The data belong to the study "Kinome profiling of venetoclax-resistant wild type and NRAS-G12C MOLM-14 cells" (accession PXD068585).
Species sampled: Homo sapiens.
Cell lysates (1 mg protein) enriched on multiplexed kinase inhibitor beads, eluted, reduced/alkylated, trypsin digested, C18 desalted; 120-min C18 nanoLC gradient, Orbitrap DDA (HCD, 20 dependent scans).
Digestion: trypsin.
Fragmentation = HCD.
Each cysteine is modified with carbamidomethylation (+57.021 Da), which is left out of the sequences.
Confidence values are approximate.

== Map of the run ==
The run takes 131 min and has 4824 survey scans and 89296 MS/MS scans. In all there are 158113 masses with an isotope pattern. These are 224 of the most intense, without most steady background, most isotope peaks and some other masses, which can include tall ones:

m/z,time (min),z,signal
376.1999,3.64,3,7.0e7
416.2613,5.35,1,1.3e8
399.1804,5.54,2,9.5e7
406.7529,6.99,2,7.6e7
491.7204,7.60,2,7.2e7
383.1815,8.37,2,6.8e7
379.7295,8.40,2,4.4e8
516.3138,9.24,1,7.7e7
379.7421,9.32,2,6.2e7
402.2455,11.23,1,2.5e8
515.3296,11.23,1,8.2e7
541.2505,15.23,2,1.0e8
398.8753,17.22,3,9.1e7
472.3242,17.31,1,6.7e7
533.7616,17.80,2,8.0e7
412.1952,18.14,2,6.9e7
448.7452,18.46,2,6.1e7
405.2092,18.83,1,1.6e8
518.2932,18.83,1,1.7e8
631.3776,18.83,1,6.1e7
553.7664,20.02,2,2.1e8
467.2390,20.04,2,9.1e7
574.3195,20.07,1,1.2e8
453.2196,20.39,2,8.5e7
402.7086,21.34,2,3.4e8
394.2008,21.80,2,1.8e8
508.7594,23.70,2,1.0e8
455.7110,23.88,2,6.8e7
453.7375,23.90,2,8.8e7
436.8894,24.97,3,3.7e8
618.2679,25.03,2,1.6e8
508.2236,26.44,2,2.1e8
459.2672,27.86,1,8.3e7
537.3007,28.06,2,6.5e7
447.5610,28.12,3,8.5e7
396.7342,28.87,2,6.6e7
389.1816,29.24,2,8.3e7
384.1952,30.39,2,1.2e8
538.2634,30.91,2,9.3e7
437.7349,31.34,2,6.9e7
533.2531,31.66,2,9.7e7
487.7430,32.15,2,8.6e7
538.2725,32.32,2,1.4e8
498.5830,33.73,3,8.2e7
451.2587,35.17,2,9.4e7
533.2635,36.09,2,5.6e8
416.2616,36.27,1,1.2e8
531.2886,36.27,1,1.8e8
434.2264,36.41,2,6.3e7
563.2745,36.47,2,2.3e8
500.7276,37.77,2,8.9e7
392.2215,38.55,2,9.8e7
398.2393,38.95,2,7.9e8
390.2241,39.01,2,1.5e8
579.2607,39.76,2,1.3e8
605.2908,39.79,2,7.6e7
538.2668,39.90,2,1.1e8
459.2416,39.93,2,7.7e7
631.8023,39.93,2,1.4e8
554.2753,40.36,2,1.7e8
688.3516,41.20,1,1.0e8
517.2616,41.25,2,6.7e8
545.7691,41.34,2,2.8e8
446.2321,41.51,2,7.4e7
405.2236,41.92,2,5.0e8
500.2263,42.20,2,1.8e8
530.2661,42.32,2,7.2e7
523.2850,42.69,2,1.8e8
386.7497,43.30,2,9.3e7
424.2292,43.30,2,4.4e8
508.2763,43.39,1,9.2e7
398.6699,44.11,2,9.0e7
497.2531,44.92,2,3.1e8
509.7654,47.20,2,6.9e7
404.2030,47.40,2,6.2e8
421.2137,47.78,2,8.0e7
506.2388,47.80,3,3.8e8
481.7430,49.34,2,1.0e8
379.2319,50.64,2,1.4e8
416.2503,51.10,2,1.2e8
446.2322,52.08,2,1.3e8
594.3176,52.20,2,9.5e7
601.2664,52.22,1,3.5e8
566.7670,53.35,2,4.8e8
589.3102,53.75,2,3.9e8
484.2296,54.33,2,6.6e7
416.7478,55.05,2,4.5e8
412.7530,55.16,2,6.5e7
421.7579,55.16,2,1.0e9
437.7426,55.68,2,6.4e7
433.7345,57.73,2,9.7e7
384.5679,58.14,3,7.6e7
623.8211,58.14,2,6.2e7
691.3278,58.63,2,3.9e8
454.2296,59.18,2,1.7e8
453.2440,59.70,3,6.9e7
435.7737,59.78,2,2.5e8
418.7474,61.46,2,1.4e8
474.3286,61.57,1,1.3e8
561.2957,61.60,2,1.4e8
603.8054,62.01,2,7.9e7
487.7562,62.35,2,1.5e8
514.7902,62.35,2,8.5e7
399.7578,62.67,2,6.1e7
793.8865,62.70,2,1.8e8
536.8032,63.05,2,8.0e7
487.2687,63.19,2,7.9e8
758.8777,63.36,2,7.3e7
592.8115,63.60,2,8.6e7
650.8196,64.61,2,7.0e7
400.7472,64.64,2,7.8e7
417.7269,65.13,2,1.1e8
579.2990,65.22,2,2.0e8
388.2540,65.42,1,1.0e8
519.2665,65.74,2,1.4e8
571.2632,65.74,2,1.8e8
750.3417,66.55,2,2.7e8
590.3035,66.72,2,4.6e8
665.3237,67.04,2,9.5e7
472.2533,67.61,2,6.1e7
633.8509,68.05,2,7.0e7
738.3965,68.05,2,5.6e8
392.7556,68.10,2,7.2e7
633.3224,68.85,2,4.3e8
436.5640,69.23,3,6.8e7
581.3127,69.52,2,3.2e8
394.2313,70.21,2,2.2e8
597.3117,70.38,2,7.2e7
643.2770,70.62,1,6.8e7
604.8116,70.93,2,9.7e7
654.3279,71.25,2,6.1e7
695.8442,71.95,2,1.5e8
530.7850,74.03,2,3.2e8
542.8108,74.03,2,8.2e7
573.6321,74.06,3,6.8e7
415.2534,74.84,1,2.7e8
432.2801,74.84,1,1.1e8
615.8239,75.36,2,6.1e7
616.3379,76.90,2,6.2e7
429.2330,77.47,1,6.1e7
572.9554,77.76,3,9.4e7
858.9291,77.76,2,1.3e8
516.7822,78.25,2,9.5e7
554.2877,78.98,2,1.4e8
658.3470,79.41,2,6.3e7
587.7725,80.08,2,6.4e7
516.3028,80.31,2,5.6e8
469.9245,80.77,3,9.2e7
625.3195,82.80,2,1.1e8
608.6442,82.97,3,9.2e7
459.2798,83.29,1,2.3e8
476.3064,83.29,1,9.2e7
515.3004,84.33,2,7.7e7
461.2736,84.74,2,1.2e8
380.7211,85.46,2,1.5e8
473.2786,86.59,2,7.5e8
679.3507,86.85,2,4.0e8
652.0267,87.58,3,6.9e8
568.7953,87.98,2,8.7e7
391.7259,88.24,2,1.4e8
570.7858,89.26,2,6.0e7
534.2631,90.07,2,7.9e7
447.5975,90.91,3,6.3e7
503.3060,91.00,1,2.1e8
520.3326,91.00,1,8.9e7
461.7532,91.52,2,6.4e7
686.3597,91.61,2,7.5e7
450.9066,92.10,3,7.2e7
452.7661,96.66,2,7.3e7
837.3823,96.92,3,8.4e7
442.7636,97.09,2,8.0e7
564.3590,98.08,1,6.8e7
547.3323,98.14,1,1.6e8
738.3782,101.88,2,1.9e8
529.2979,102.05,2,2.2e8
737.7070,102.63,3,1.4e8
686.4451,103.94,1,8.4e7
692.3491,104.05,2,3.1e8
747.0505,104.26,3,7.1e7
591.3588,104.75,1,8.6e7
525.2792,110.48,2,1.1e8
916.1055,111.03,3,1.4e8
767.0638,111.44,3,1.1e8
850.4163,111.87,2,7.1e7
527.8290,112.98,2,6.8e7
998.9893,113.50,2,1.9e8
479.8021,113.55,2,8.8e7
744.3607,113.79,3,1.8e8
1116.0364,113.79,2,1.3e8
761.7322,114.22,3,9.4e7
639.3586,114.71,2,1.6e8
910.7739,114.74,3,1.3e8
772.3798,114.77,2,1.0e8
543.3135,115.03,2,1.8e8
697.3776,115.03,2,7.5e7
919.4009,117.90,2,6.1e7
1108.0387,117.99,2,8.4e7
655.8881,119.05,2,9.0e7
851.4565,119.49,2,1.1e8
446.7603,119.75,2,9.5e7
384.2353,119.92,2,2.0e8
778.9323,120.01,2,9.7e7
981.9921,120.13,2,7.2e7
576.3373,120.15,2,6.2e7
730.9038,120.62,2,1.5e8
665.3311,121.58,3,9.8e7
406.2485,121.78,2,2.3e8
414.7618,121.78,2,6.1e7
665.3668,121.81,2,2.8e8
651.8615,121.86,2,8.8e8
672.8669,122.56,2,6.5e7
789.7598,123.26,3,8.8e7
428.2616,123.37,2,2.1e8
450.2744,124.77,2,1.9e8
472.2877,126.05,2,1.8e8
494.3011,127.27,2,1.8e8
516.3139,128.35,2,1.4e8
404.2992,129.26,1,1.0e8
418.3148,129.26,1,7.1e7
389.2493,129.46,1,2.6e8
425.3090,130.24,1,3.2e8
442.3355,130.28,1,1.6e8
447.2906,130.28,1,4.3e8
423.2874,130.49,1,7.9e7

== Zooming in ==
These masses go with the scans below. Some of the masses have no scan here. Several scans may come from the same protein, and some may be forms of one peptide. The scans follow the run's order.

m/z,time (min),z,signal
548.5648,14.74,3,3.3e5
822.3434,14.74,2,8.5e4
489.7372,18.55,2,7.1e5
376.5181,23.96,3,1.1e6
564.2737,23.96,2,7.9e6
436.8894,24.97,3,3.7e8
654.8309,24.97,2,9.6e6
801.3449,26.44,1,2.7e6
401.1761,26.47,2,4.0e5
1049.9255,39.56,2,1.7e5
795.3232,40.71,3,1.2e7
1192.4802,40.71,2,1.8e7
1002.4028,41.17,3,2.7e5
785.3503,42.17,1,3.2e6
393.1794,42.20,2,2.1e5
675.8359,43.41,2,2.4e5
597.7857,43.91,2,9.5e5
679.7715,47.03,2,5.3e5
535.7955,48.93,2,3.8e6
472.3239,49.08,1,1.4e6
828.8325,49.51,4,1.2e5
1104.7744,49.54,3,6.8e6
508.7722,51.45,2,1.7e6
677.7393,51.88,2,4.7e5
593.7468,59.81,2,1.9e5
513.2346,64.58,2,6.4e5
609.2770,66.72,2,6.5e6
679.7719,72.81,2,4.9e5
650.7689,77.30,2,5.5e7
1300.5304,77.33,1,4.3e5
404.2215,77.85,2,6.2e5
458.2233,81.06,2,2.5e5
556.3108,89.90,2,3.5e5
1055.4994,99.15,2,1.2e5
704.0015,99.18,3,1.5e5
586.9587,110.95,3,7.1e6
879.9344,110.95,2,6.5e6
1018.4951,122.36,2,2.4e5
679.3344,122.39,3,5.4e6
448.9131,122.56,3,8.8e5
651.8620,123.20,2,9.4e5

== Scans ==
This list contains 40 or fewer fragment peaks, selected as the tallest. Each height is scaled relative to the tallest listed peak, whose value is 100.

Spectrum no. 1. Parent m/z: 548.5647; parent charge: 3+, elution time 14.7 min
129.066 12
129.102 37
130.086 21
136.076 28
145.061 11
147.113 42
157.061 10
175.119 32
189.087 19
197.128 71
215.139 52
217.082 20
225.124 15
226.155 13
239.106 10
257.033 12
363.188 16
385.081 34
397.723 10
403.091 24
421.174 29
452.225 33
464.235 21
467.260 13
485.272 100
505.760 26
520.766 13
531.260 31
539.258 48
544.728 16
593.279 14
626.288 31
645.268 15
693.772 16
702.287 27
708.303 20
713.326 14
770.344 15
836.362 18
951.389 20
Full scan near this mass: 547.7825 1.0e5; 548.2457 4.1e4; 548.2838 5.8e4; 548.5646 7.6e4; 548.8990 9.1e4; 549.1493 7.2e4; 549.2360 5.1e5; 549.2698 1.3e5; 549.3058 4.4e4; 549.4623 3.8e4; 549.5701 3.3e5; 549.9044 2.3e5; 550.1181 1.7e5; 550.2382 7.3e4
Best hit: GGGGGHGSYGSGSSSGGYR
Estimated probability: 0.90
Protein: Keratin, type II cytoskeletal 1 (KRT1, P04264) (or a close relative), a common contaminant
Fragment ions: imm Y 136.076, y1+ 175.119, y4+ 452.225, y5+ 539.258, y6+ 626.288, y15++ 708.303, y7+ 713.326, y8+ 770.344

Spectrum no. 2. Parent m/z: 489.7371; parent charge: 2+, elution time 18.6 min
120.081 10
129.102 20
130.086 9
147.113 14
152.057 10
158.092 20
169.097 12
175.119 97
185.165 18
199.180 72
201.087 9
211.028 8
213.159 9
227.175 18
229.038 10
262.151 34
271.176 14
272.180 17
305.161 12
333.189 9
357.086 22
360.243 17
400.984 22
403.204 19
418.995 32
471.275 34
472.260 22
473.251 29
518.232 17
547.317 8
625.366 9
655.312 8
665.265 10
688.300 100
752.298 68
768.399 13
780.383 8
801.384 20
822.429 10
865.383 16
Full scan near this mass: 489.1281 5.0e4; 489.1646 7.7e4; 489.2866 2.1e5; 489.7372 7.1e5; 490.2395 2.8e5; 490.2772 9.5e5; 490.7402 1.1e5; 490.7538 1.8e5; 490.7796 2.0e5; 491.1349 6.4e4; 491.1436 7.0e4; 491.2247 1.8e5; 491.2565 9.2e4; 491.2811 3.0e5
Best hit: ILSM(ox)DNNR
Estimated probability: 0.99
Protein: Keratin, type II cytoskeletal 1 (KRT1, P04264) (or a close relative), a common contaminant
Fragment ions: y1-NH3+ 158.092, y1+ 175.119, a2+ 199.180, b2+ 227.175, y3+ 403.204, y4+ 518.232, y5+ 665.265, y6-CH4SO+ 688.300, y6+ 752.298, y7-CH4SO+ 801.384, y7+ 865.383

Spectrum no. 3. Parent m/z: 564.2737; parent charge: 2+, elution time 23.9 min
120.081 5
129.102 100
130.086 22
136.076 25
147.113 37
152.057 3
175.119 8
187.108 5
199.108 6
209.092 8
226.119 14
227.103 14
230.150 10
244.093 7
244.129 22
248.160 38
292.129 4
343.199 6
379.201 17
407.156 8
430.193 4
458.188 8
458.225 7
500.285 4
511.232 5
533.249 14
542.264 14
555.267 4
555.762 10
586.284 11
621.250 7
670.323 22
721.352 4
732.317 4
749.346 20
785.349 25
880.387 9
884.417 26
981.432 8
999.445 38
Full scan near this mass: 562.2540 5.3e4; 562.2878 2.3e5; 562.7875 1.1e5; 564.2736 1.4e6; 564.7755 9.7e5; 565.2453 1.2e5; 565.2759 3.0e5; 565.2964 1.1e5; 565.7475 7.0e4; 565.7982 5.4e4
Best hit: KDVDGAYMTK
Estimated probability: 0.99
Protein: Keratin, type II cytoskeletal 1 (KRT1, P04264) (or a close relative), a common contaminant
Fragment ions: y1-H2O+ 129.102, y1-NH3+ 130.086, imm Y 136.076, y1+ 147.113, b2-H2O+ 226.119, b2-NH3+ 227.103, y2-H2O+ 230.150, internal DGA 244.093, b2+ 244.129, y2+ 248.160, internal GAY 292.129, b3+ 343.199, y3+ 379.201, internal DGAY 407.156, b4+ 458.225, y4+ 542.264, precursor-H2O++ 555.267, precursor-NH3++ 555.762, b6+ 586.284, y6+ 670.323, a7+ 721.352, b7-NH3+ 732.317, b7+ 749.346, y7+ 785.349, b8+ 880.387, y8+ 884.417, b9+ 981.432, y9+ 999.445

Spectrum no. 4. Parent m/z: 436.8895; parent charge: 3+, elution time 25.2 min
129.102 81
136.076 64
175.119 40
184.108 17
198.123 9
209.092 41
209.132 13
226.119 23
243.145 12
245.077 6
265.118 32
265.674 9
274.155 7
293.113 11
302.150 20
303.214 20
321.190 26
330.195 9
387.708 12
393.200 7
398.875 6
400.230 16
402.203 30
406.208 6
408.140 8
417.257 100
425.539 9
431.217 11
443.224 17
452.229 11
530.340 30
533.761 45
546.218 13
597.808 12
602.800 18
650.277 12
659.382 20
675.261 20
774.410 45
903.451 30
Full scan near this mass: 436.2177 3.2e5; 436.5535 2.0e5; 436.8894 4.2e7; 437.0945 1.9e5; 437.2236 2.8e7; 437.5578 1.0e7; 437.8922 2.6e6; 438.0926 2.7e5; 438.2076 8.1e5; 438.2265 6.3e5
Best hit: NKYEDEINKR
Estimated probability: 0.99
Protein: Keratin, type II cytoskeletal 1 (KRT1, P04264) (or a close relative), a common contaminant
Fragment ions: imm Y 136.076, y1+ 175.119, y3++ 209.132, b2-NH3+ 226.119, b2+ 243.145, internal ED 245.077, internal YE-CO 265.118, y4++ 265.674, internal YE 293.113, y2+ 303.214, y5-H2O++ 321.190, y5++ 330.195, y6++ 387.708, y9+++ 398.875, y3-NH3+ 400.230, b3+ 406.208, internal YED 408.140, y3+ 417.257, precursor-NH3+++ 431.217, y7-H2O++ 443.224, y7++ 452.229, y4+ 530.340, y8++ 533.761, y9++ 597.808, b5+ 650.277, y5+ 659.382, y6+ 774.410, y7+ 903.451

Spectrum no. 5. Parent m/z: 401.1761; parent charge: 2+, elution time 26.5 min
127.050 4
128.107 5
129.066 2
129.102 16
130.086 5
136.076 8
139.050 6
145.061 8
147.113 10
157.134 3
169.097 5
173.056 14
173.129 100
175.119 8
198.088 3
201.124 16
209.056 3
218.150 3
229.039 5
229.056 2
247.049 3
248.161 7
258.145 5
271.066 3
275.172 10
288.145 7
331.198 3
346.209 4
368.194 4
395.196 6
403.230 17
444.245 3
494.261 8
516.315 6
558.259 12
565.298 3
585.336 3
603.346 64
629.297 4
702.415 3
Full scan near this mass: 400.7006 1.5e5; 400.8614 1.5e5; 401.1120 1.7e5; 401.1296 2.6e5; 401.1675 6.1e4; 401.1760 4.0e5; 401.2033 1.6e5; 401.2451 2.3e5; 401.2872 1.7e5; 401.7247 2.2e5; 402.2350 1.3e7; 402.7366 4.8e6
Best hit: DGAYM(ox)TK
Estimated probability: 0.99
Protein: Keratin, type II cytoskeletal 1 (KRT1, P04264) (or a close relative), a common contaminant
Fragment ions: y1-H2O+ 129.102, y1-NH3+ 130.086, imm Y 136.076, a2+ 145.061, y1+ 147.113, b2+ 173.056, y2+ 248.161, y3-CH4SO+ 331.198, y3+ 395.196, y4-CH4SO+ 494.261, y4+ 558.259, y5-CH4SO+ 565.298, y5+ 629.297

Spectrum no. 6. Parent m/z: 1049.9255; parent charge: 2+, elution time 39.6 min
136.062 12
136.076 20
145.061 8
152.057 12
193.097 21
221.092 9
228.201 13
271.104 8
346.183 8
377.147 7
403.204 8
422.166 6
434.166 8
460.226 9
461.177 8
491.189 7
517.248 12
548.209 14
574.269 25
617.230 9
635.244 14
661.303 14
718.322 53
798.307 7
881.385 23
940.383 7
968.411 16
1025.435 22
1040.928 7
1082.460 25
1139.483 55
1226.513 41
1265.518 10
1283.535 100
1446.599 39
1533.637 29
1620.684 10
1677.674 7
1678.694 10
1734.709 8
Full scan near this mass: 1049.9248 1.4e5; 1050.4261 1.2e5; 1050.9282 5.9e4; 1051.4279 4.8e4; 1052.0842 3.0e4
Best hit: GYGSGGSSYGSGGGSYGSGGGGGGGR
Estimated probability: 0.99
Protein: Keratin, type II cytoskeletal 1 (KRT1, P04264) (or a close relative), a common contaminant
Fragment ions: imm Y 136.076, internal GS 145.061, a2+ 193.097, b2+ 221.092, y4+ 346.183, y5+ 403.204, b5+ 422.166, y6+ 460.226, b6-H2O+ 461.177, y7+ 517.248, b7-H2O+ 548.209, y8+ 574.269, b8-H2O+ 635.244, y9+ 661.303, y10+ 718.322, b9-H2O+ 798.307, y11+ 881.385, y12+ 968.411, y13+ 1025.435, precursor-H2O++ 1040.928, y14+ 1082.460, y15+ 1139.483, y16+ 1226.513, y17-H2O+ 1265.518, y17+ 1283.535, y18+ 1446.599, y19+ 1533.637, y21+ 1677.674, y22+ 1734.709

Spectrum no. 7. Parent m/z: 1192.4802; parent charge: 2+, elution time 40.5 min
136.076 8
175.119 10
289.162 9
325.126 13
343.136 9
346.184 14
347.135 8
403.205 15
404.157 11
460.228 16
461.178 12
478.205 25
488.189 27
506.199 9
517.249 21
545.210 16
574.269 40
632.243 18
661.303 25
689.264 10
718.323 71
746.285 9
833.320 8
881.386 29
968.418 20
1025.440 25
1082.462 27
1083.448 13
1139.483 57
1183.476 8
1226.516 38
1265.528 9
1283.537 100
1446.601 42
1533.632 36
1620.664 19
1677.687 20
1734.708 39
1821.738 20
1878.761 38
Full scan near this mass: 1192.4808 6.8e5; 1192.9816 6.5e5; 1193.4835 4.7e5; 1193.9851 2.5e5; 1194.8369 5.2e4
Compared with scan 6, the neutral mass is about 285.11 Da heavier. Recurring here: that scan's y14+, y15+, y16+, y17+, y18+, y19+, y21+ and y22+. Moved by the same mass: scan 6's b2+ to 506.199 (b7+ here).
Best hit: GGGGGGYGSGGSSYGSGGGSYGSGGGGGGGR
Estimated probability: 0.99
Protein: Keratin, type II cytoskeletal 1 (KRT1, P04264) (or a close relative), a common contaminant
Fragment ions: imm Y 136.076, y1+ 175.119, y3+ 289.162, b6-H2O+ 325.126, b6+ 343.136, y4+ 346.184, y5+ 403.205, y6+ 460.228, a7+ 478.205, b7-H2O+ 488.189, b7+ 506.199, y7+ 517.249, b8-H2O+ 545.210, y8+ 574.269, b9-H2O+ 632.243, y9+ 661.303, b10-H2O+ 689.264, y10+ 718.323, b11-H2O+ 746.285, b12-H2O+ 833.320, y11+ 881.386, y12+ 968.418, y13+ 1025.440, y14+ 1082.462, y15+ 1139.483, precursor-H2O++ 1183.476, y16+ 1226.516, y17-H2O+ 1265.528, y17+ 1283.537, y18+ 1446.601, y19+ 1533.632, y20+ 1620.664, y21+ 1677.687, y22+ 1734.708, y23+ 1821.738, y24+ 1878.761

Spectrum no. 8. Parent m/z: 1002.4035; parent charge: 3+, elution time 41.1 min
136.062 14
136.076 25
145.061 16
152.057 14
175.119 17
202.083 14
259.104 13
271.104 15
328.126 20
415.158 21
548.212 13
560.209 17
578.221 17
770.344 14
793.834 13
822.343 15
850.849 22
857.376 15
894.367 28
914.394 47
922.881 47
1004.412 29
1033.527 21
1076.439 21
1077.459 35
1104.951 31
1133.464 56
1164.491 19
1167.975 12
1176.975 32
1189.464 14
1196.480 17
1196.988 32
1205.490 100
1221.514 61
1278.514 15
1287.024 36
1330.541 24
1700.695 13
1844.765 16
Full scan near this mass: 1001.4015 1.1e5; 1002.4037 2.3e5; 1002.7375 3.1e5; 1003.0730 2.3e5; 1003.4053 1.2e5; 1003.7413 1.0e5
Best hit: GSGGSSYGSGGGSYGSGGGGGGHGSYGSGSSSGGYR
Estimated probability: 0.99
Protein: Keratin, type II cytoskeletal 1 (KRT1, P04264) (or a close relative), a common contaminant
Fragment ions: imm Y 136.076, b2+ 145.061, y1+ 175.119, b3+ 202.083, b4+ 259.104, b5-H2O+ 328.126, b6-H2O+ 415.158, b7-H2O+ 578.221, y8+ 770.344, y18++ 793.834, y19++ 822.343, y20++ 850.849, y9+ 857.376, y21++ 894.367, y10+ 914.394, y22++ 922.881, y23++ 1004.412, y25++ 1076.439, y11+ 1077.459, y26++ 1104.951, y27++ 1133.464, y12+ 1164.491, y28-H2O++ 1167.975, y28++ 1176.975, y29-H2O++ 1196.480, y29-H2O++ M+1 1196.988, y29++ 1205.490, y13+ 1221.514, y30-NH3++ 1278.514, y30++ 1287.024, y31++ 1330.541, y20+ 1700.695, y22+ 1844.765

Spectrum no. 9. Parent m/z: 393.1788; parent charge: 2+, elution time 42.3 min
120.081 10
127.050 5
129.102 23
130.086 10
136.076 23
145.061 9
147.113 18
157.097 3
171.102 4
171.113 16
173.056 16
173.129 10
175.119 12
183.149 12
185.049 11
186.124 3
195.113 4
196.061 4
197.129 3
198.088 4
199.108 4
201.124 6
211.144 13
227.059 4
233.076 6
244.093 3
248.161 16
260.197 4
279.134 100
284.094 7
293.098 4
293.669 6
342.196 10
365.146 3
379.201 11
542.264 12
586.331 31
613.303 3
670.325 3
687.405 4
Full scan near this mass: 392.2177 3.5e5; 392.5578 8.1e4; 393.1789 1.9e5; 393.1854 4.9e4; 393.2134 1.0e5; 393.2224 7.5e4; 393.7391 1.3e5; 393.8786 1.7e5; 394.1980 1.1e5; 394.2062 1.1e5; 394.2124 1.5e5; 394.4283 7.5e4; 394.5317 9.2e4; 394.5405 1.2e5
Relative to scan 5, the neutral mass is about 15.99 Da lighter. Recurring here: that scan's b2+, y1+ and y2+. Shifted by that mass: scan 5's y3+ to 379.201, y4+ to 542.264, y5+ to 613.303.
Best hit: DGAYMTK
Estimated probability: 0.99
Protein: Keratin, type II cytoskeletal 1 (KRT1, P04264) (or a close relative), a common contaminant
Fragment ions: y1-H2O+ 129.102, y1-NH3+ 130.086, imm Y 136.076, a2+ 145.061, y1+ 147.113, b2+ 173.056, b3+ 244.093, y2+ 248.161, y3+ 379.201, y4+ 542.264, y5+ 613.303, y6+ 670.325

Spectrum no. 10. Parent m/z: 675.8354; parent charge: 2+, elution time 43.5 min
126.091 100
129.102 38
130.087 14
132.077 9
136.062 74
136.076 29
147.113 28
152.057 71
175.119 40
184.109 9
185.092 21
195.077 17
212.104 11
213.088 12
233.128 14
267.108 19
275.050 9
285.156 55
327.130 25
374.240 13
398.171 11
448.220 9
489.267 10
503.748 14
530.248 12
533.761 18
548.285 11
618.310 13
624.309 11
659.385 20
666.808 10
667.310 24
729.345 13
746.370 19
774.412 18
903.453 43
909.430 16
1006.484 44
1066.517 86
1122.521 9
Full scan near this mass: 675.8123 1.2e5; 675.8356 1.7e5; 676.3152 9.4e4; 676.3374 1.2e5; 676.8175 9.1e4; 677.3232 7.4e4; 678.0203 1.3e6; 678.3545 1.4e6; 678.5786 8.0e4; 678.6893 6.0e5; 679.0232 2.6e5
Relative to scan 4, the neutral mass is about 42.01 Da heavier. Recurring here: scan 4's y1+, y5+, y6+, y7+ and y8++. Shifted by that mass: scan 4's b2+ to 285.156, b3+ to 448.220.
Best hit: (ac)-NKYEDEINKR
Estimated probability: 0.80
Protein: Keratin, type II cytoskeletal 1 (KRT1, P04264) (or a close relative), a common contaminant, if the peptide is right
Fragment ions: imm Y 136.076, y1+ 175.119, b2+ 285.156, b3+ 448.220, y8++ 533.761, y5+ 659.385, y6+ 774.412, y7+ 903.453, y8+ 1066.517

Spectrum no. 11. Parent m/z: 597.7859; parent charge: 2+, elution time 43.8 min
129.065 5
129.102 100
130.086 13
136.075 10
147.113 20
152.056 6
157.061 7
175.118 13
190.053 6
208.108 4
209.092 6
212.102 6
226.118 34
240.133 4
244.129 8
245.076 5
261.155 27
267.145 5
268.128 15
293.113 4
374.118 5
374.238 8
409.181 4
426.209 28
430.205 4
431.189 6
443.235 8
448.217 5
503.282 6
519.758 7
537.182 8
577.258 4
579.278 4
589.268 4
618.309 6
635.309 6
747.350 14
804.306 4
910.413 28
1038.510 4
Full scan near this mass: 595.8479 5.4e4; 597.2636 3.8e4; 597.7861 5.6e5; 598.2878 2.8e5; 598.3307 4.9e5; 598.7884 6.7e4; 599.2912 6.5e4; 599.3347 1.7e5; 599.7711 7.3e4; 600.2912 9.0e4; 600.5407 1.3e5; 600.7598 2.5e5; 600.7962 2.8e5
Best hit: (ac)-NKYEDEINK
Estimated probability: 0.90
Protein: Keratin, type II cytoskeletal 1 (KRT1, P04264) (or a close relative), a common contaminant
Fragment ions: a1+ 129.065, y1-H2O+ 129.102, y1-NH3+ 130.086, imm Y 136.075, y1+ 147.113, b1+ 157.061, y2-NH3+ 244.129, internal ED 245.076, y2+ 261.155, b2-H2O+ 267.145, b2-NH3+ 268.128, internal YE 293.113, internal EDE 374.118, y3+ 374.238, b3-H2O+ 430.205, b3-NH3+ 431.189, b3+ 448.217, y4+ 503.282, y8++ 519.758, internal YEDE 537.182, b4+ 577.258, precursor-NH3++ 589.268, y5+ 618.309, y6+ 747.350, b6-NH3+ 804.306, y7+ 910.413, y8+ 1038.510

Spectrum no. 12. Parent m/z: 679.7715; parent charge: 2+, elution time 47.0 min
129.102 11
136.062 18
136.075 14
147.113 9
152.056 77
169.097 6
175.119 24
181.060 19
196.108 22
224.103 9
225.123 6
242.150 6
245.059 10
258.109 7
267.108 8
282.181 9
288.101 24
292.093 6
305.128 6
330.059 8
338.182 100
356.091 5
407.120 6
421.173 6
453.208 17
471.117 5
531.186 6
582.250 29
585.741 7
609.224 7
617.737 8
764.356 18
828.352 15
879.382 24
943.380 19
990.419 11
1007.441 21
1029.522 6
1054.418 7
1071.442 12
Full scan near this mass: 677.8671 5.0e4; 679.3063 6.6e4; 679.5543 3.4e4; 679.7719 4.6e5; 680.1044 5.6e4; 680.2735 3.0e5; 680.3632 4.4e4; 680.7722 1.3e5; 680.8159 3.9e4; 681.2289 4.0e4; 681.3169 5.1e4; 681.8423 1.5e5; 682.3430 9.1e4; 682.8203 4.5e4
Best hit: (ac)-NMQDM(ox)VEDYR
Estimated probability: 0.85
Protein: Keratin, type II cytoskeletal 1 (KRT1, P04264) (or a close relative), a common contaminant
Fragment ions: imm Y 136.075, y1+ 175.119, b2+ 288.101, y2+ 338.182, y3+ 453.208, b4+ 531.186, y4+ 582.250, y6-CH4SO+ 764.356, y6+ 828.352, y7-CH4SO+ 879.382, y7+ 943.380, y8-CH4SO+ 1007.441, y8-NH3+ 1054.418, y8+ 1071.442

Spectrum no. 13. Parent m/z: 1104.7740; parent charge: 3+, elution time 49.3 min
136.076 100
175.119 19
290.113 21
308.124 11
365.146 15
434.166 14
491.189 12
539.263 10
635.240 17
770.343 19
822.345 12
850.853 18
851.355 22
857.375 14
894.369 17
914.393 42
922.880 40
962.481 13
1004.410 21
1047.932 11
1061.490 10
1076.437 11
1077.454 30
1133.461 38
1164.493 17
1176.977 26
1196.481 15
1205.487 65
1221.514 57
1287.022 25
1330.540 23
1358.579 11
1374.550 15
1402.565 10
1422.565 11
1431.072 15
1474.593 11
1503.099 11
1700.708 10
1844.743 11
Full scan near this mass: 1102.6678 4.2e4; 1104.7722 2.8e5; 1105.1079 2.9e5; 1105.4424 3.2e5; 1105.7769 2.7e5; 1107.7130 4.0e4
Compared with scan 8, this peptide measures about 307.11 Da heavier. Shared peaks include that scan's y22++, y23++, y25++, y27++, y28++, y29++, y30++ and y31++.
Best hit: GSYGSGGSSYGSGGGSYGSGGGGGGHGSYGSGSSSGGYR
Estimated probability: 0.99
Protein: Keratin, type II cytoskeletal 1 (KRT1, P04264) (or a close relative), a common contaminant
Fragment ions: imm Y 136.076, y1+ 175.119, b3-H2O+ 290.113, b3+ 308.124, b4+ 365.146, b5-H2O+ 434.166, b6-H2O+ 491.189, y5+ 539.263, b8-H2O+ 635.240, y8+ 770.343, y19++ 822.345, y20++ 850.853, y20++ M+1 851.355, y9+ 857.375, y21++ 894.369, y10+ 914.393, y22++ 922.880, y23++ 1004.410, y24++ 1047.932, y25++ 1076.437, y11+ 1077.454, y27++ 1133.461, y12+ 1164.493, y28++ 1176.977, y29-H2O++ 1196.481, y29++ 1205.487, y13+ 1221.514, y30++ 1287.022, y31++ 1330.540, y14+ 1358.579, y33++ 1402.565, y34-NH3++ 1422.565, y35++ 1474.593, y36++ 1503.099, y20+ 1700.708, y22+ 1844.743

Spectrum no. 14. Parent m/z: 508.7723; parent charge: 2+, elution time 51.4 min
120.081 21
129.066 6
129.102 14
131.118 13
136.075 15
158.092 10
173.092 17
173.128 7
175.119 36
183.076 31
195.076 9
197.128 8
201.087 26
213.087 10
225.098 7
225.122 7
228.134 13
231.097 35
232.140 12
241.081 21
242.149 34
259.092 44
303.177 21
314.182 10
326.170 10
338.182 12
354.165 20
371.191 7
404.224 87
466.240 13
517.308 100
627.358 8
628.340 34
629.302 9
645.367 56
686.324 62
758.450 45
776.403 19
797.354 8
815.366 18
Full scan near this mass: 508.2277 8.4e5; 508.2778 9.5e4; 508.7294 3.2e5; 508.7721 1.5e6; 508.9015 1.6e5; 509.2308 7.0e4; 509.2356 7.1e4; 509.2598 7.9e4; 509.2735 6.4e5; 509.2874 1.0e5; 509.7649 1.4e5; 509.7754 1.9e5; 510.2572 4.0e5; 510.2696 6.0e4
Best hit: EELQITAGR
Estimated probability: 0.99
Protein: Keratin, type II cytoskeletal 1 (KRT1, P04264) (or a close relative), a common contaminant
Fragment ions: internal AG 129.066, y1-NH3+ 158.092, internal TA 173.092, y1+ 175.119, a2+ 231.097, y2+ 232.140, b2-H2O+ 241.081, internal LQ 242.149, b2+ 259.092, y3+ 303.177, y6-H2O++ 314.182, b3-H2O+ 354.165, internal ELQ 371.191, y4+ 404.224, y5+ 517.308, y6-H2O+ 627.358, y6-NH3+ 628.340, y6+ 645.367, y7+ 758.450

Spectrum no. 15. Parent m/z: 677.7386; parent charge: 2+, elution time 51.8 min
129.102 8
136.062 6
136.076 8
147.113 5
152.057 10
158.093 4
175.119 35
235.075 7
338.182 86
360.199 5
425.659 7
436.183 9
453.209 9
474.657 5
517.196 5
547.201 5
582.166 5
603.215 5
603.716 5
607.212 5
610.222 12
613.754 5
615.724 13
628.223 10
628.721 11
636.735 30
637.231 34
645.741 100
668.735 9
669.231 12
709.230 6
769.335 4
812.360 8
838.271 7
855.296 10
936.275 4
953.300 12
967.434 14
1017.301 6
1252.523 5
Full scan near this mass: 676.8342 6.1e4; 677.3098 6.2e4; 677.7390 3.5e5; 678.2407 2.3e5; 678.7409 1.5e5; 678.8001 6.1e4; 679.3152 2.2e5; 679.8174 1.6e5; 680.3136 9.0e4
Against scan 12, the neutral mass is about 4.07 Da lighter. Shared peaks include scan 12's y1+, y2+ and y3+.
Best hit: NM(ox)QDMVEDYR + a calcium ion in place of two protons (+37.947 Da) (site open)
Estimated probability: 0.80
Could also be: NMQDM(ox)VEDYR with a calcium ion in place of two protons (+37.947 Da) (unlocalised), probability 0.05
The fragments leave the site open.
Protein: Keratin, type II cytoskeletal 1 (KRT1, P04264) (or a close relative), a common contaminant
Fragment ions under the best match: imm Y 136.076, y1-NH3+ 158.093, y1+ 175.119, y2+ 338.182, y3-NH3+ 436.183, y3+ 453.209, y7-NH3++ 474.657, y8++ 547.201, precursor-CH4SO++ 645.741, precursor-H2O++ 668.735, precursor-NH3++ 669.231, b6-CH4SO+ 709.230, y6+ 812.360, b7-CH4SO+ 838.271, b8-CH4SO+ 953.300, b8+ 1017.301

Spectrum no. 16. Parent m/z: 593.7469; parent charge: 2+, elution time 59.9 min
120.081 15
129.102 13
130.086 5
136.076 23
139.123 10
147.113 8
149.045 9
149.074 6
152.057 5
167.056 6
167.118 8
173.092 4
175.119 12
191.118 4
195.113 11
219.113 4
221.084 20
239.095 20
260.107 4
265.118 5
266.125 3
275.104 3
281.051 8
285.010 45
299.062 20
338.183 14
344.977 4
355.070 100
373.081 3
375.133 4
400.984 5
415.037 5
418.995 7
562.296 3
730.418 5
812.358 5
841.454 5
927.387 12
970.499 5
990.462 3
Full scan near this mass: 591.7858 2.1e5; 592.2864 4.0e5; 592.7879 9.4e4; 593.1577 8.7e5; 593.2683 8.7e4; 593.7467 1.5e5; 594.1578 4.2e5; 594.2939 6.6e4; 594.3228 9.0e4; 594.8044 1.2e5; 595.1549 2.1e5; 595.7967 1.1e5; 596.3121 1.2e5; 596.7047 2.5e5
Best hit: MQDMVEDYR
Estimated probability: 0.50
Protein: Keratin, type II cytoskeletal 1 (KRT1, P04264) (or a close relative), a common contaminant, if the peptide is right
Fragment ions: imm Y 136.076, y1+ 175.119, b2+ 260.107, y2+ 338.183, b3+ 375.133, y6+ 812.358, y7+ 927.387

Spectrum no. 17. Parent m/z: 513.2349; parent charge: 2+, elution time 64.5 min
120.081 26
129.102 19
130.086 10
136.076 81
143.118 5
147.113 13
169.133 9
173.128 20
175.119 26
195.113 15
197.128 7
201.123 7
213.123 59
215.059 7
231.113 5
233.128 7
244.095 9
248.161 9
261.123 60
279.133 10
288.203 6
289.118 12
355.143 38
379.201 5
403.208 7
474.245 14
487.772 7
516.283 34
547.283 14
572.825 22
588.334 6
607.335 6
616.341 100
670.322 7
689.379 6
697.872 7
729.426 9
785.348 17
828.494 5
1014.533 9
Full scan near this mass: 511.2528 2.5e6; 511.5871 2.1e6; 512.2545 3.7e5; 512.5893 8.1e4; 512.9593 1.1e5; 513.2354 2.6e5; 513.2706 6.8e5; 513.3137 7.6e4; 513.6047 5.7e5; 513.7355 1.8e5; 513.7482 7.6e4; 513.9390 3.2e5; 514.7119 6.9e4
Against scan 3, the neutral mass is about 102.08 Da lighter. Recurring here: scan 3's y1+, y2+, y3+, y6+ and y7+.
Best hit: (+26)-DVDGAYMTK
Estimated probability: 0.70
Protein: Keratin, type II cytoskeletal 1 (KRT1, P04264) (or a close relative), a common contaminant, if the peptide is right
Fragment ions: y1-H2O+ 129.102, y1-NH3+ 130.086, imm Y 136.076, y1+ 147.113, a2+ 213.123, internal DGA 244.095, y2+ 248.161, y3+ 379.201, y6+ 670.322, y7+ 785.348

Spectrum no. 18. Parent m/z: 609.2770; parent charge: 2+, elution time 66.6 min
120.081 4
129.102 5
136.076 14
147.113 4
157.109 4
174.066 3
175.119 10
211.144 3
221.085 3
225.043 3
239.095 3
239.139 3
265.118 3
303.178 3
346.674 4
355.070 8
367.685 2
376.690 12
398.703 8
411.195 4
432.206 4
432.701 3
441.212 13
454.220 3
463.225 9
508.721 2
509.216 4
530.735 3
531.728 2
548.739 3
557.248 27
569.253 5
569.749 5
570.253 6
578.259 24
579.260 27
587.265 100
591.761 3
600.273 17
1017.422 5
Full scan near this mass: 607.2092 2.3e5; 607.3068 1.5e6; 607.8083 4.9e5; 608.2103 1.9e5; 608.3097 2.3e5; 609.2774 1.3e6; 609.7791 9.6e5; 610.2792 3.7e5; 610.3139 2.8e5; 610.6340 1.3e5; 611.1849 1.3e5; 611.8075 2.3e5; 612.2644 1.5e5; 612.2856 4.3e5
Best hit: none found

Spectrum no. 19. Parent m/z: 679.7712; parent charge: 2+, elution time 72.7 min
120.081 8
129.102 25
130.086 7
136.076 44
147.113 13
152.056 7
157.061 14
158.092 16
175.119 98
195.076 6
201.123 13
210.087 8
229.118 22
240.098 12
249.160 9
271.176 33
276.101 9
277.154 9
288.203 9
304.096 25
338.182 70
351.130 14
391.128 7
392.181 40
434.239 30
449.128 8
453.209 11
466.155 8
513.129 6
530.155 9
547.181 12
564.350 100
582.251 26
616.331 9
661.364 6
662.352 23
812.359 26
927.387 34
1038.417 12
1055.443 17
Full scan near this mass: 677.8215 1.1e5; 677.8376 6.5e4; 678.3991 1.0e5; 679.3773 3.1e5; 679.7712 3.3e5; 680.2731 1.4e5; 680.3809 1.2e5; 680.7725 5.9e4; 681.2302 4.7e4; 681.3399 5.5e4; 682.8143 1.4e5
Same precursor as scan 12, but 26 min later. A modification may sit on another residue here, which would move the fragments between the two sites. Recurring here: scan 12's y1+, y2+, y3+ and y4+.
Best hit: (ac)-NM(ox)QDMVEDYR
Estimated probability: 0.90
Protein: Keratin, type II cytoskeletal 1 (KRT1, P04264) (or a close relative), a common contaminant
Fragment ions: imm Y 136.076, b1+ 157.061, y1-NH3+ 158.092, y1+ 175.119, internal VE-CO 201.123, internal VE 229.118, b2-CH4SO+ 240.098, a2+ 276.101, b2+ 304.096, y2+ 338.182, internal M(ox)QD 391.128, y3+ 453.209, b4-NH3+ 530.155, b4+ 547.181, y4+ 582.251, y6+ 812.359, y7+ 927.387, y8-NH3+ 1038.417, y8+ 1055.443

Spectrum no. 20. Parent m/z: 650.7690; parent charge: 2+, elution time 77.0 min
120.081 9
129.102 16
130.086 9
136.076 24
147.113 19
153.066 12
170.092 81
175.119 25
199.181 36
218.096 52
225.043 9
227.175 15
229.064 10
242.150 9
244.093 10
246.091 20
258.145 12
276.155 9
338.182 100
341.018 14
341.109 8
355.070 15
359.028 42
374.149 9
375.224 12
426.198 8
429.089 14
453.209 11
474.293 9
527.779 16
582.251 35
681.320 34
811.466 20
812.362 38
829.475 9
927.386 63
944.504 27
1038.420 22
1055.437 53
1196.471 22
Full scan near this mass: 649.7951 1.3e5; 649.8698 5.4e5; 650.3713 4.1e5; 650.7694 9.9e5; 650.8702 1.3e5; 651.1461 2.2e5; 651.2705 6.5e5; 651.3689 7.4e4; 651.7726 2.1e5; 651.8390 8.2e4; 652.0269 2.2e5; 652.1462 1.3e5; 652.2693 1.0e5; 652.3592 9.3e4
Relative to scan 19, this peptide measures about 58.00 Da lighter. Shared peaks include that scan's y1+, y2+, y3+, y4+, y6+, y7+ and y8+. Shifted by that mass: that scan's b2+ to 246.091.
Best hit: NMQDMVEDYR
Estimated probability: 0.99
Protein: Keratin, type II cytoskeletal 1 (KRT1, P04264) (or a close relative), a common contaminant
Fragment ions: imm Y 136.076, y1+ 175.119, a2+ 218.096, b2-NH3+ 229.064, internal QD 244.093, b2+ 246.091, y2+ 338.182, b3+ 374.149, y3+ 453.209, y4+ 582.251, y5+ 681.320, y6+ 812.362, y7+ 927.386, y8-NH3+ 1038.420, y8+ 1055.437
Apparently also in the isolation window: ILQDGGLQVVEK/2 at m/z 649.87, with y1+ 147.113, b2+ 227.175, y2+ 276.155, y3+ 375.224, y4+ 474.293, y8+ 829.475, y9+ 944.504

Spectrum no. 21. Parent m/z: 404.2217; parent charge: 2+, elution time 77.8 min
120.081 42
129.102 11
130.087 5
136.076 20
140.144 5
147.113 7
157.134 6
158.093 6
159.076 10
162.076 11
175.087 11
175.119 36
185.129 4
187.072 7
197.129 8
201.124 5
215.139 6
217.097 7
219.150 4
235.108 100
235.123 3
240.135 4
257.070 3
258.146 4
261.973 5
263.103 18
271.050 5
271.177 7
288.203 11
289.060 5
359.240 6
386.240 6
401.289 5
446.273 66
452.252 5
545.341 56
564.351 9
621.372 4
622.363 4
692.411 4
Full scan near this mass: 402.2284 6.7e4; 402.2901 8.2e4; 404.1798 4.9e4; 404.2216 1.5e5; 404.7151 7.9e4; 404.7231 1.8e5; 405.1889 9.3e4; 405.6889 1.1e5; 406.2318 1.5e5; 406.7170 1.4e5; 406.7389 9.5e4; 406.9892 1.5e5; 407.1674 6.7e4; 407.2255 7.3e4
Best hit: DFVSALR
Estimated probability: 0.99
Protein: Brefeldin A-inhibited guanine nucleotide-exchange protein 1 (ARFGEF1, Q9Y6D6)
Fragment ions: imm F 120.081, internal AL-CO 157.134, y1-NH3+ 158.093, internal SA 159.076, y1+ 175.119, internal AL 185.129, a2+ 235.108, internal VSA-H2O 240.135, internal VSA 258.146, b2+ 263.103, y2-NH3+ 271.177, y2+ 288.203, y3+ 359.240, y4+ 446.273, y5+ 545.341, y6+ 692.411

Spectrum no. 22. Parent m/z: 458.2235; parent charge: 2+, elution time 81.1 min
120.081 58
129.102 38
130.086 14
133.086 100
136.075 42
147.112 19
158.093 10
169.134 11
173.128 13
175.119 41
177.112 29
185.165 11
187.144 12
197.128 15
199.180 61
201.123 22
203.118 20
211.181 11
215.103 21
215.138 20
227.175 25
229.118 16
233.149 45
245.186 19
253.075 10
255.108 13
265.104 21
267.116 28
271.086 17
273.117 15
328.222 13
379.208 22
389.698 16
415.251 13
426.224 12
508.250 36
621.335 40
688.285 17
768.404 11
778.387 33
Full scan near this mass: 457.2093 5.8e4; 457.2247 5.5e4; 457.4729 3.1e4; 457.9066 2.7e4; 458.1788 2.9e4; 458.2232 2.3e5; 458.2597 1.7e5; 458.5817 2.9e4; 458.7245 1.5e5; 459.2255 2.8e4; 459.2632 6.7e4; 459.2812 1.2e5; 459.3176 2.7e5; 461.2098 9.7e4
Best hit: M(ox)FLEGFR
Estimated probability: 0.99
Protein: Brefeldin A-inhibited guanine nucleotide-exchange protein 1 (ARFGEF1, Q9Y6D6)
Fragment ions: imm F 120.081, y1-NH3+ 158.093, y1+ 175.119, a2+ 267.116, y3+ 379.208, precursor-CH4SO++ 426.224, y4+ 508.250, y5+ 621.335, y6+ 768.404

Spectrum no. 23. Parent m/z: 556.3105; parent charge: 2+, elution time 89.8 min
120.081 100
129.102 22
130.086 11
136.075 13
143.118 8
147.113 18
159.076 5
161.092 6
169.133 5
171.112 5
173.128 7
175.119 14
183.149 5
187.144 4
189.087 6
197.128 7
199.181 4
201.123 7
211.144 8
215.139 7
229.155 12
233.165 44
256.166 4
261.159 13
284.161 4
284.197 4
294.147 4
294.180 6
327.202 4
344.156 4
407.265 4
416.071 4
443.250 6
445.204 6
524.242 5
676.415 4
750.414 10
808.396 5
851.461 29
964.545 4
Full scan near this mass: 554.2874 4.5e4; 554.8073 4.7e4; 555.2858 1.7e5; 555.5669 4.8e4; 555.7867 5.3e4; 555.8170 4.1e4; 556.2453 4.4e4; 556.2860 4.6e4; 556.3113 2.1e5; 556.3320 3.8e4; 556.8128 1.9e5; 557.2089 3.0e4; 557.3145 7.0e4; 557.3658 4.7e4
Best hit: FLTSQQLFK
Estimated probability: 0.99
Protein: Brefeldin A-inhibited guanine nucleotide-exchange protein 1 (ARFGEF1, Q9Y6D6)
Fragment ions: imm F 120.081, y1-H2O+ 129.102, y1-NH3+ 130.086, y1+ 147.113, internal TS-CO 161.092, internal LT-CO 187.144, internal TS 189.087, internal LT-H2O 197.128, internal LT 215.139, a2+ 233.165, b2+ 261.159, y2+ 294.180, internal SQQ 344.156, y3+ 407.265, internal TSQQ 445.204, y6+ 750.414, y7+ 851.461, y8+ 964.545

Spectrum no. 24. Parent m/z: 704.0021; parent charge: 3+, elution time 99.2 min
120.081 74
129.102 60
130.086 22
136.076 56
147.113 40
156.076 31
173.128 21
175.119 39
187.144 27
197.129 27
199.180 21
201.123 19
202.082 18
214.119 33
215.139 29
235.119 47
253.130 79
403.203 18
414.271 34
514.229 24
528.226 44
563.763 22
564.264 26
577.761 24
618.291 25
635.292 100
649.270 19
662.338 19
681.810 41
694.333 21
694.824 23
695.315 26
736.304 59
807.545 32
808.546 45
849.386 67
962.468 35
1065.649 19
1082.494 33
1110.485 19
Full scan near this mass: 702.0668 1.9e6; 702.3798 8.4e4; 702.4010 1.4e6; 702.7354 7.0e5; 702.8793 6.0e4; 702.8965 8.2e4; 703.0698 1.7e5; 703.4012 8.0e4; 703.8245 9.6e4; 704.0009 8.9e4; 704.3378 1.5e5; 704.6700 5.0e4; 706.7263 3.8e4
Best hit: M(ox)QTQISETNVILSMDNNR
Estimated probability: 0.90
Protein: Keratin, type II cytoskeletal 1 (KRT1, P04264) (or a close relative), a common contaminant
Fragment ions: y1+ 175.119, y3+ 403.203, b5+ 618.291, y5+ 649.270, y12-H2O++ 694.333, y12-NH3++ 694.824, y6+ 736.304, y7+ 849.386, y8+ 962.468

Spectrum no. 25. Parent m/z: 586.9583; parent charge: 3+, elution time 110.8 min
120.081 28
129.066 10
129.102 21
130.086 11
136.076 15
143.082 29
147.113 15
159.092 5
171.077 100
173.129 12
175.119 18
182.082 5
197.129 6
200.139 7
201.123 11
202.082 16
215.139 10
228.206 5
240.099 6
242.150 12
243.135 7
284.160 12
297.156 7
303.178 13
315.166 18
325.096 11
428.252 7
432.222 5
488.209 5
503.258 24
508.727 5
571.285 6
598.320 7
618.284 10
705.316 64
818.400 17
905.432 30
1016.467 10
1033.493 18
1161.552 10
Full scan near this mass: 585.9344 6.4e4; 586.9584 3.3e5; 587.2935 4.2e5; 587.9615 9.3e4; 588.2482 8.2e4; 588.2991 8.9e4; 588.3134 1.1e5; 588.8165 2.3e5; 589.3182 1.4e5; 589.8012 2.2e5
Best hit: (ac)-QISNLQQSISDAEQR
Estimated probability: 0.90
Protein: Keratin, type II cytoskeletal 1 (KRT1, P04264) (or a close relative), a common contaminant
Fragment ions: a1+ 143.082, b1+ 171.077, internal IS-CO 173.129, y1+ 175.119, internal IS 201.123, internal SN 202.082, internal LQ 242.150, b2+ 284.160, internal ISN-H2O 297.156, y2+ 303.178, internal ISN 315.166, internal ISNL 428.252, y3+ 432.222, y4+ 503.258, b5+ 598.320, y5+ 618.284, y6+ 705.316, y7+ 818.400, y8+ 905.432, y9-NH3+ 1016.467, y9+ 1033.493, y10+ 1161.552

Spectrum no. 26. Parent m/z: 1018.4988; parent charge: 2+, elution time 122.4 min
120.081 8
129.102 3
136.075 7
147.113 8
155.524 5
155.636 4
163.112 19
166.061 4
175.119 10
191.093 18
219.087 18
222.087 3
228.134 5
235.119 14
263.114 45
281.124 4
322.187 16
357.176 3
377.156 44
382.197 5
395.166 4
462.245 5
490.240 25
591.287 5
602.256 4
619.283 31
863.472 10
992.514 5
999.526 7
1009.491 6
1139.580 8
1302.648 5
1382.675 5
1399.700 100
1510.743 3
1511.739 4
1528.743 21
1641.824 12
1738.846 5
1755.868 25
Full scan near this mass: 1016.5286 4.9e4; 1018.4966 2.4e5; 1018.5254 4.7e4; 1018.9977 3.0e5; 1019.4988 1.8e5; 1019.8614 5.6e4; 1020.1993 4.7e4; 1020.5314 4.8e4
Best hit: (ac)-THNLEPYFESFINNLR
Estimated probability: 0.85
Protein: Keratin, type II cytoskeletal 1 (KRT1, P04264) (or a close relative), a common contaminant
Fragment ions: imm F 120.081, imm Y 136.075, y1+ 175.119, internal NL 228.134, b2-H2O+ 263.114, b2+ 281.124, internal NLE 357.176, b3-H2O+ 377.156, b3+ 395.166, b4-H2O+ 490.240, b5-H2O+ 619.283, y7+ 863.472, y8+ 992.514, precursor-H2O++ 1009.491, y9+ 1139.580, y10+ 1302.648, y11-NH3+ 1382.675, y11+ 1399.700, y12-H2O+ 1510.743, y12-H2O+ M+1 1511.739, y12+ 1528.743, y13+ 1641.824, y14-NH3+ 1738.846, y14+ 1755.868

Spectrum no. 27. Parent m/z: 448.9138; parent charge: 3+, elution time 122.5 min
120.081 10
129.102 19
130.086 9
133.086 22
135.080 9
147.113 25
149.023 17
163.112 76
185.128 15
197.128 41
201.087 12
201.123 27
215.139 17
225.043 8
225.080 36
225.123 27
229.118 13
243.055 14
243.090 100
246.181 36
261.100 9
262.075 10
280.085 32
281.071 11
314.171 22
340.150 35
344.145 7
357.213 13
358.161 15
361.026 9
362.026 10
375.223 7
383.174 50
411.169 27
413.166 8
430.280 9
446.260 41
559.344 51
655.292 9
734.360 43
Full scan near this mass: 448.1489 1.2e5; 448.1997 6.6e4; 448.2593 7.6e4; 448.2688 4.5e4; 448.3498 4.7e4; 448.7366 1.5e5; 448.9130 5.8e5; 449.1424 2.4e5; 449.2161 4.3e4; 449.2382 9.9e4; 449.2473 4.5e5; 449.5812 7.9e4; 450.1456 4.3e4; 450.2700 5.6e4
Best hit: (ac)-SLDLDSIIAEVK
Estimated probability: 0.75
Protein: Keratin, type II cytoskeletal 1 (KRT1, P04264) (or a close relative), a common contaminant, if the peptide is right
Fragment ions: y1-H2O+ 129.102, y1-NH3+ 130.086, y1+ 147.113, a2+ 215.139, b2-H2O+ 225.123, y2+ 246.181, internal IAE 314.171, b3-H2O+ 340.150, internal DLD 344.145, y3-H2O+ 357.213, b3+ 358.161, y3+ 375.223, y4+ 446.260, y5+ 559.344, b6-H2O+ 655.292

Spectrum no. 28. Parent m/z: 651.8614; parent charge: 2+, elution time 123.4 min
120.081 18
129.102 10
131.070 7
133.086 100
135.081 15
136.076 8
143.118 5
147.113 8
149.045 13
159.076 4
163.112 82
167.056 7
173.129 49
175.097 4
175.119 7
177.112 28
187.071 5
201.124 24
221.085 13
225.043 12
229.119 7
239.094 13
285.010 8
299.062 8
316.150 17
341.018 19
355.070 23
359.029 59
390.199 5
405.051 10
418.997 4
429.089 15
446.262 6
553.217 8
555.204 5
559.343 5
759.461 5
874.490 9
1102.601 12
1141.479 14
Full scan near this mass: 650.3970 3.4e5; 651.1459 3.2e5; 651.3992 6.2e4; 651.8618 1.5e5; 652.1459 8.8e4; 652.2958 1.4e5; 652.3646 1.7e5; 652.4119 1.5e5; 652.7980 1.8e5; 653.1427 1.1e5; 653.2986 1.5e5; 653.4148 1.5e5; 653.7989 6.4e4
Best hit: SLDLDSIIAEVK
Estimated probability: 0.99
Protein: Keratin, type II cytoskeletal 1 (KRT1, P04264) (or a close relative), a common contaminant
Fragment ions: y1-H2O+ 129.102, y1+ 147.113, a2+ 173.129, b2+ 201.124, b3+ 316.150, y4+ 446.262, y5+ 559.343, y7+ 759.461, y8+ 874.490, y10+ 1102.601

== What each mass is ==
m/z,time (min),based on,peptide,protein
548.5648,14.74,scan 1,GGGGGHGSYGSGSSSGGYR,"KRT1 (or a close relative), a contaminant"
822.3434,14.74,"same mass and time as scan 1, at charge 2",GGGGGHGSYGSGSSSGGYR,"KRT1 (or a close relative), a contaminant"
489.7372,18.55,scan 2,ILSM(ox)DNNR,"KRT1 (or a close relative), a contaminant"
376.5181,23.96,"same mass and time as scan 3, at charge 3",KDVDGAYMTK,"KRT1 (or a close relative), a contaminant"
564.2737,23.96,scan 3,KDVDGAYMTK,"KRT1 (or a close relative), a contaminant"
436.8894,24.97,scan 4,NKYEDEINKR,"KRT1 (or a close relative), a contaminant"
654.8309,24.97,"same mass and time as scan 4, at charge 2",NKYEDEINKR,"KRT1 (or a close relative), a contaminant"
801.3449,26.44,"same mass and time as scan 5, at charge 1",DGAYM(ox)TK,"KRT1 (or a close relative), a contaminant"
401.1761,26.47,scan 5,DGAYM(ox)TK,"KRT1 (or a close relative), a contaminant"
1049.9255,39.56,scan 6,GYGSGGSSYGSGGGSYGSGGGGGGGR,"KRT1 (or a close relative), a contaminant"
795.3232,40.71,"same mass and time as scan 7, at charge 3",GGGGGGYGSGGSSYGSGGGSYGSGGGGGGGR,"KRT1 (or a close relative), a contaminant"
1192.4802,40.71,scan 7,GGGGGGYGSGGSSYGSGGGSYGSGGGGGGGR,"KRT1 (or a close relative), a contaminant"
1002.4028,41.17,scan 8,GSGGSSYGSGGGSYGSGGGGGGHGSYGSGSSSGGYR,"KRT1 (or a close relative), a contaminant"
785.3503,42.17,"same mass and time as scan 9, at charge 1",DGAYMTK,"KRT1 (or a close relative), a contaminant"
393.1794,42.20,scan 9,DGAYMTK,"KRT1 (or a close relative), a contaminant"
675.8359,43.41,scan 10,(ac)-NKYEDEINKR (uncertain),"KRT1 (or a close relative), a contaminant, if the peptide is right"
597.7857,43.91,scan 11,(ac)-NKYEDEINK,"KRT1 (or a close relative), a contaminant"
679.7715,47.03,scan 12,(ac)-NMQDM(ox)VEDYR,"KRT1 (or a close relative), a contaminant"
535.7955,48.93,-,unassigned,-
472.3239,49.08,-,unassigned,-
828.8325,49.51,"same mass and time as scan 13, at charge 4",GSYGSGGSSYGSGGGSYGSGGGGGGHGSYGSGSSSGGYR,"KRT1 (or a close relative), a contaminant"
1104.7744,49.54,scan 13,GSYGSGGSSYGSGGGSYGSGGGGGGHGSYGSGSSSGGYR,"KRT1 (or a close relative), a contaminant"
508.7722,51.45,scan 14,EELQITAGR,"KRT1 (or a close relative), a contaminant"
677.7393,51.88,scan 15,"NM(ox)QDMVEDYR plus a calcium ion in place of two protons (+37.947 Da), site not determined (site uncertain)","KRT1 (or a close relative), a contaminant"
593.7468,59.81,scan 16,MQDMVEDYR (only a guess),"KRT1 (or a close relative), a contaminant, if the peptide is right"
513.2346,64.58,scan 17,(+26)-DVDGAYMTK (uncertain),"KRT1 (or a close relative), a contaminant, if the peptide is right"
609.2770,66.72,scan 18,unassigned,-
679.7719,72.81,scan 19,(ac)-NM(ox)QDMVEDYR,"KRT1 (or a close relative), a contaminant"
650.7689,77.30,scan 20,NMQDMVEDYR,"KRT1 (or a close relative), a contaminant"
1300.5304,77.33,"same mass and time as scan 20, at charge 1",NMQDMVEDYR,"KRT1 (or a close relative), a contaminant"
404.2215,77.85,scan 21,DFVSALR,ARFGEF1
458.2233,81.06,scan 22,M(ox)FLEGFR,ARFGEF1
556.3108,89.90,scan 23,FLTSQQLFK,ARFGEF1
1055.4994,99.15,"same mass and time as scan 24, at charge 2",M(ox)QTQISETNVILSMDNNR,"KRT1 (or a close relative), a contaminant"
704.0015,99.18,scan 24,M(ox)QTQISETNVILSMDNNR,"KRT1 (or a close relative), a contaminant"
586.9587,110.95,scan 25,(ac)-QISNLQQSISDAEQR,"KRT1 (or a close relative), a contaminant"
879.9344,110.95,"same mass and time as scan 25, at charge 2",(ac)-QISNLQQSISDAEQR,"KRT1 (or a close relative), a contaminant"
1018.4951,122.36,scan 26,(ac)-THNLEPYFESFINNLR,"KRT1 (or a close relative), a contaminant"
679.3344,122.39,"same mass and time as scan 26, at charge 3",(ac)-THNLEPYFESFINNLR,"KRT1 (or a close relative), a contaminant"
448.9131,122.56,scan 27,(ac)-SLDLDSIIAEVK (uncertain),"KRT1 (or a close relative), a contaminant, if the peptide is right"
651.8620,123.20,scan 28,SLDLDSIIAEVK,"KRT1 (or a close relative), a contaminant"

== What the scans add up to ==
- Scans 1, 2, 3, 4, 5, 6, 7, 8, 9, 11, 12, 13, 14, 15, 19, 20, 24, 25, 26 and 28: 16 peptides of Keratin, type II cytoskeletal 1 (KRT1, P04264), a common contaminant. These scans cover residues 224-239, 258-277, 289-298, 326-355, 378-386, 418-432 and 519-588 of its 644 residues. 4 of the peptides could also come from a close relative. Scans 10, 16, 17 and 27 may belong here too.
- Scans 21, 22 and 23: 3 peptides of Brefeldin A-inhibited guanine nucleotide-exchange protein 1 (ARFGEF1, Q9Y6D6). These scans cover residues 776-789 and 1673-1681 of its 1849 residues.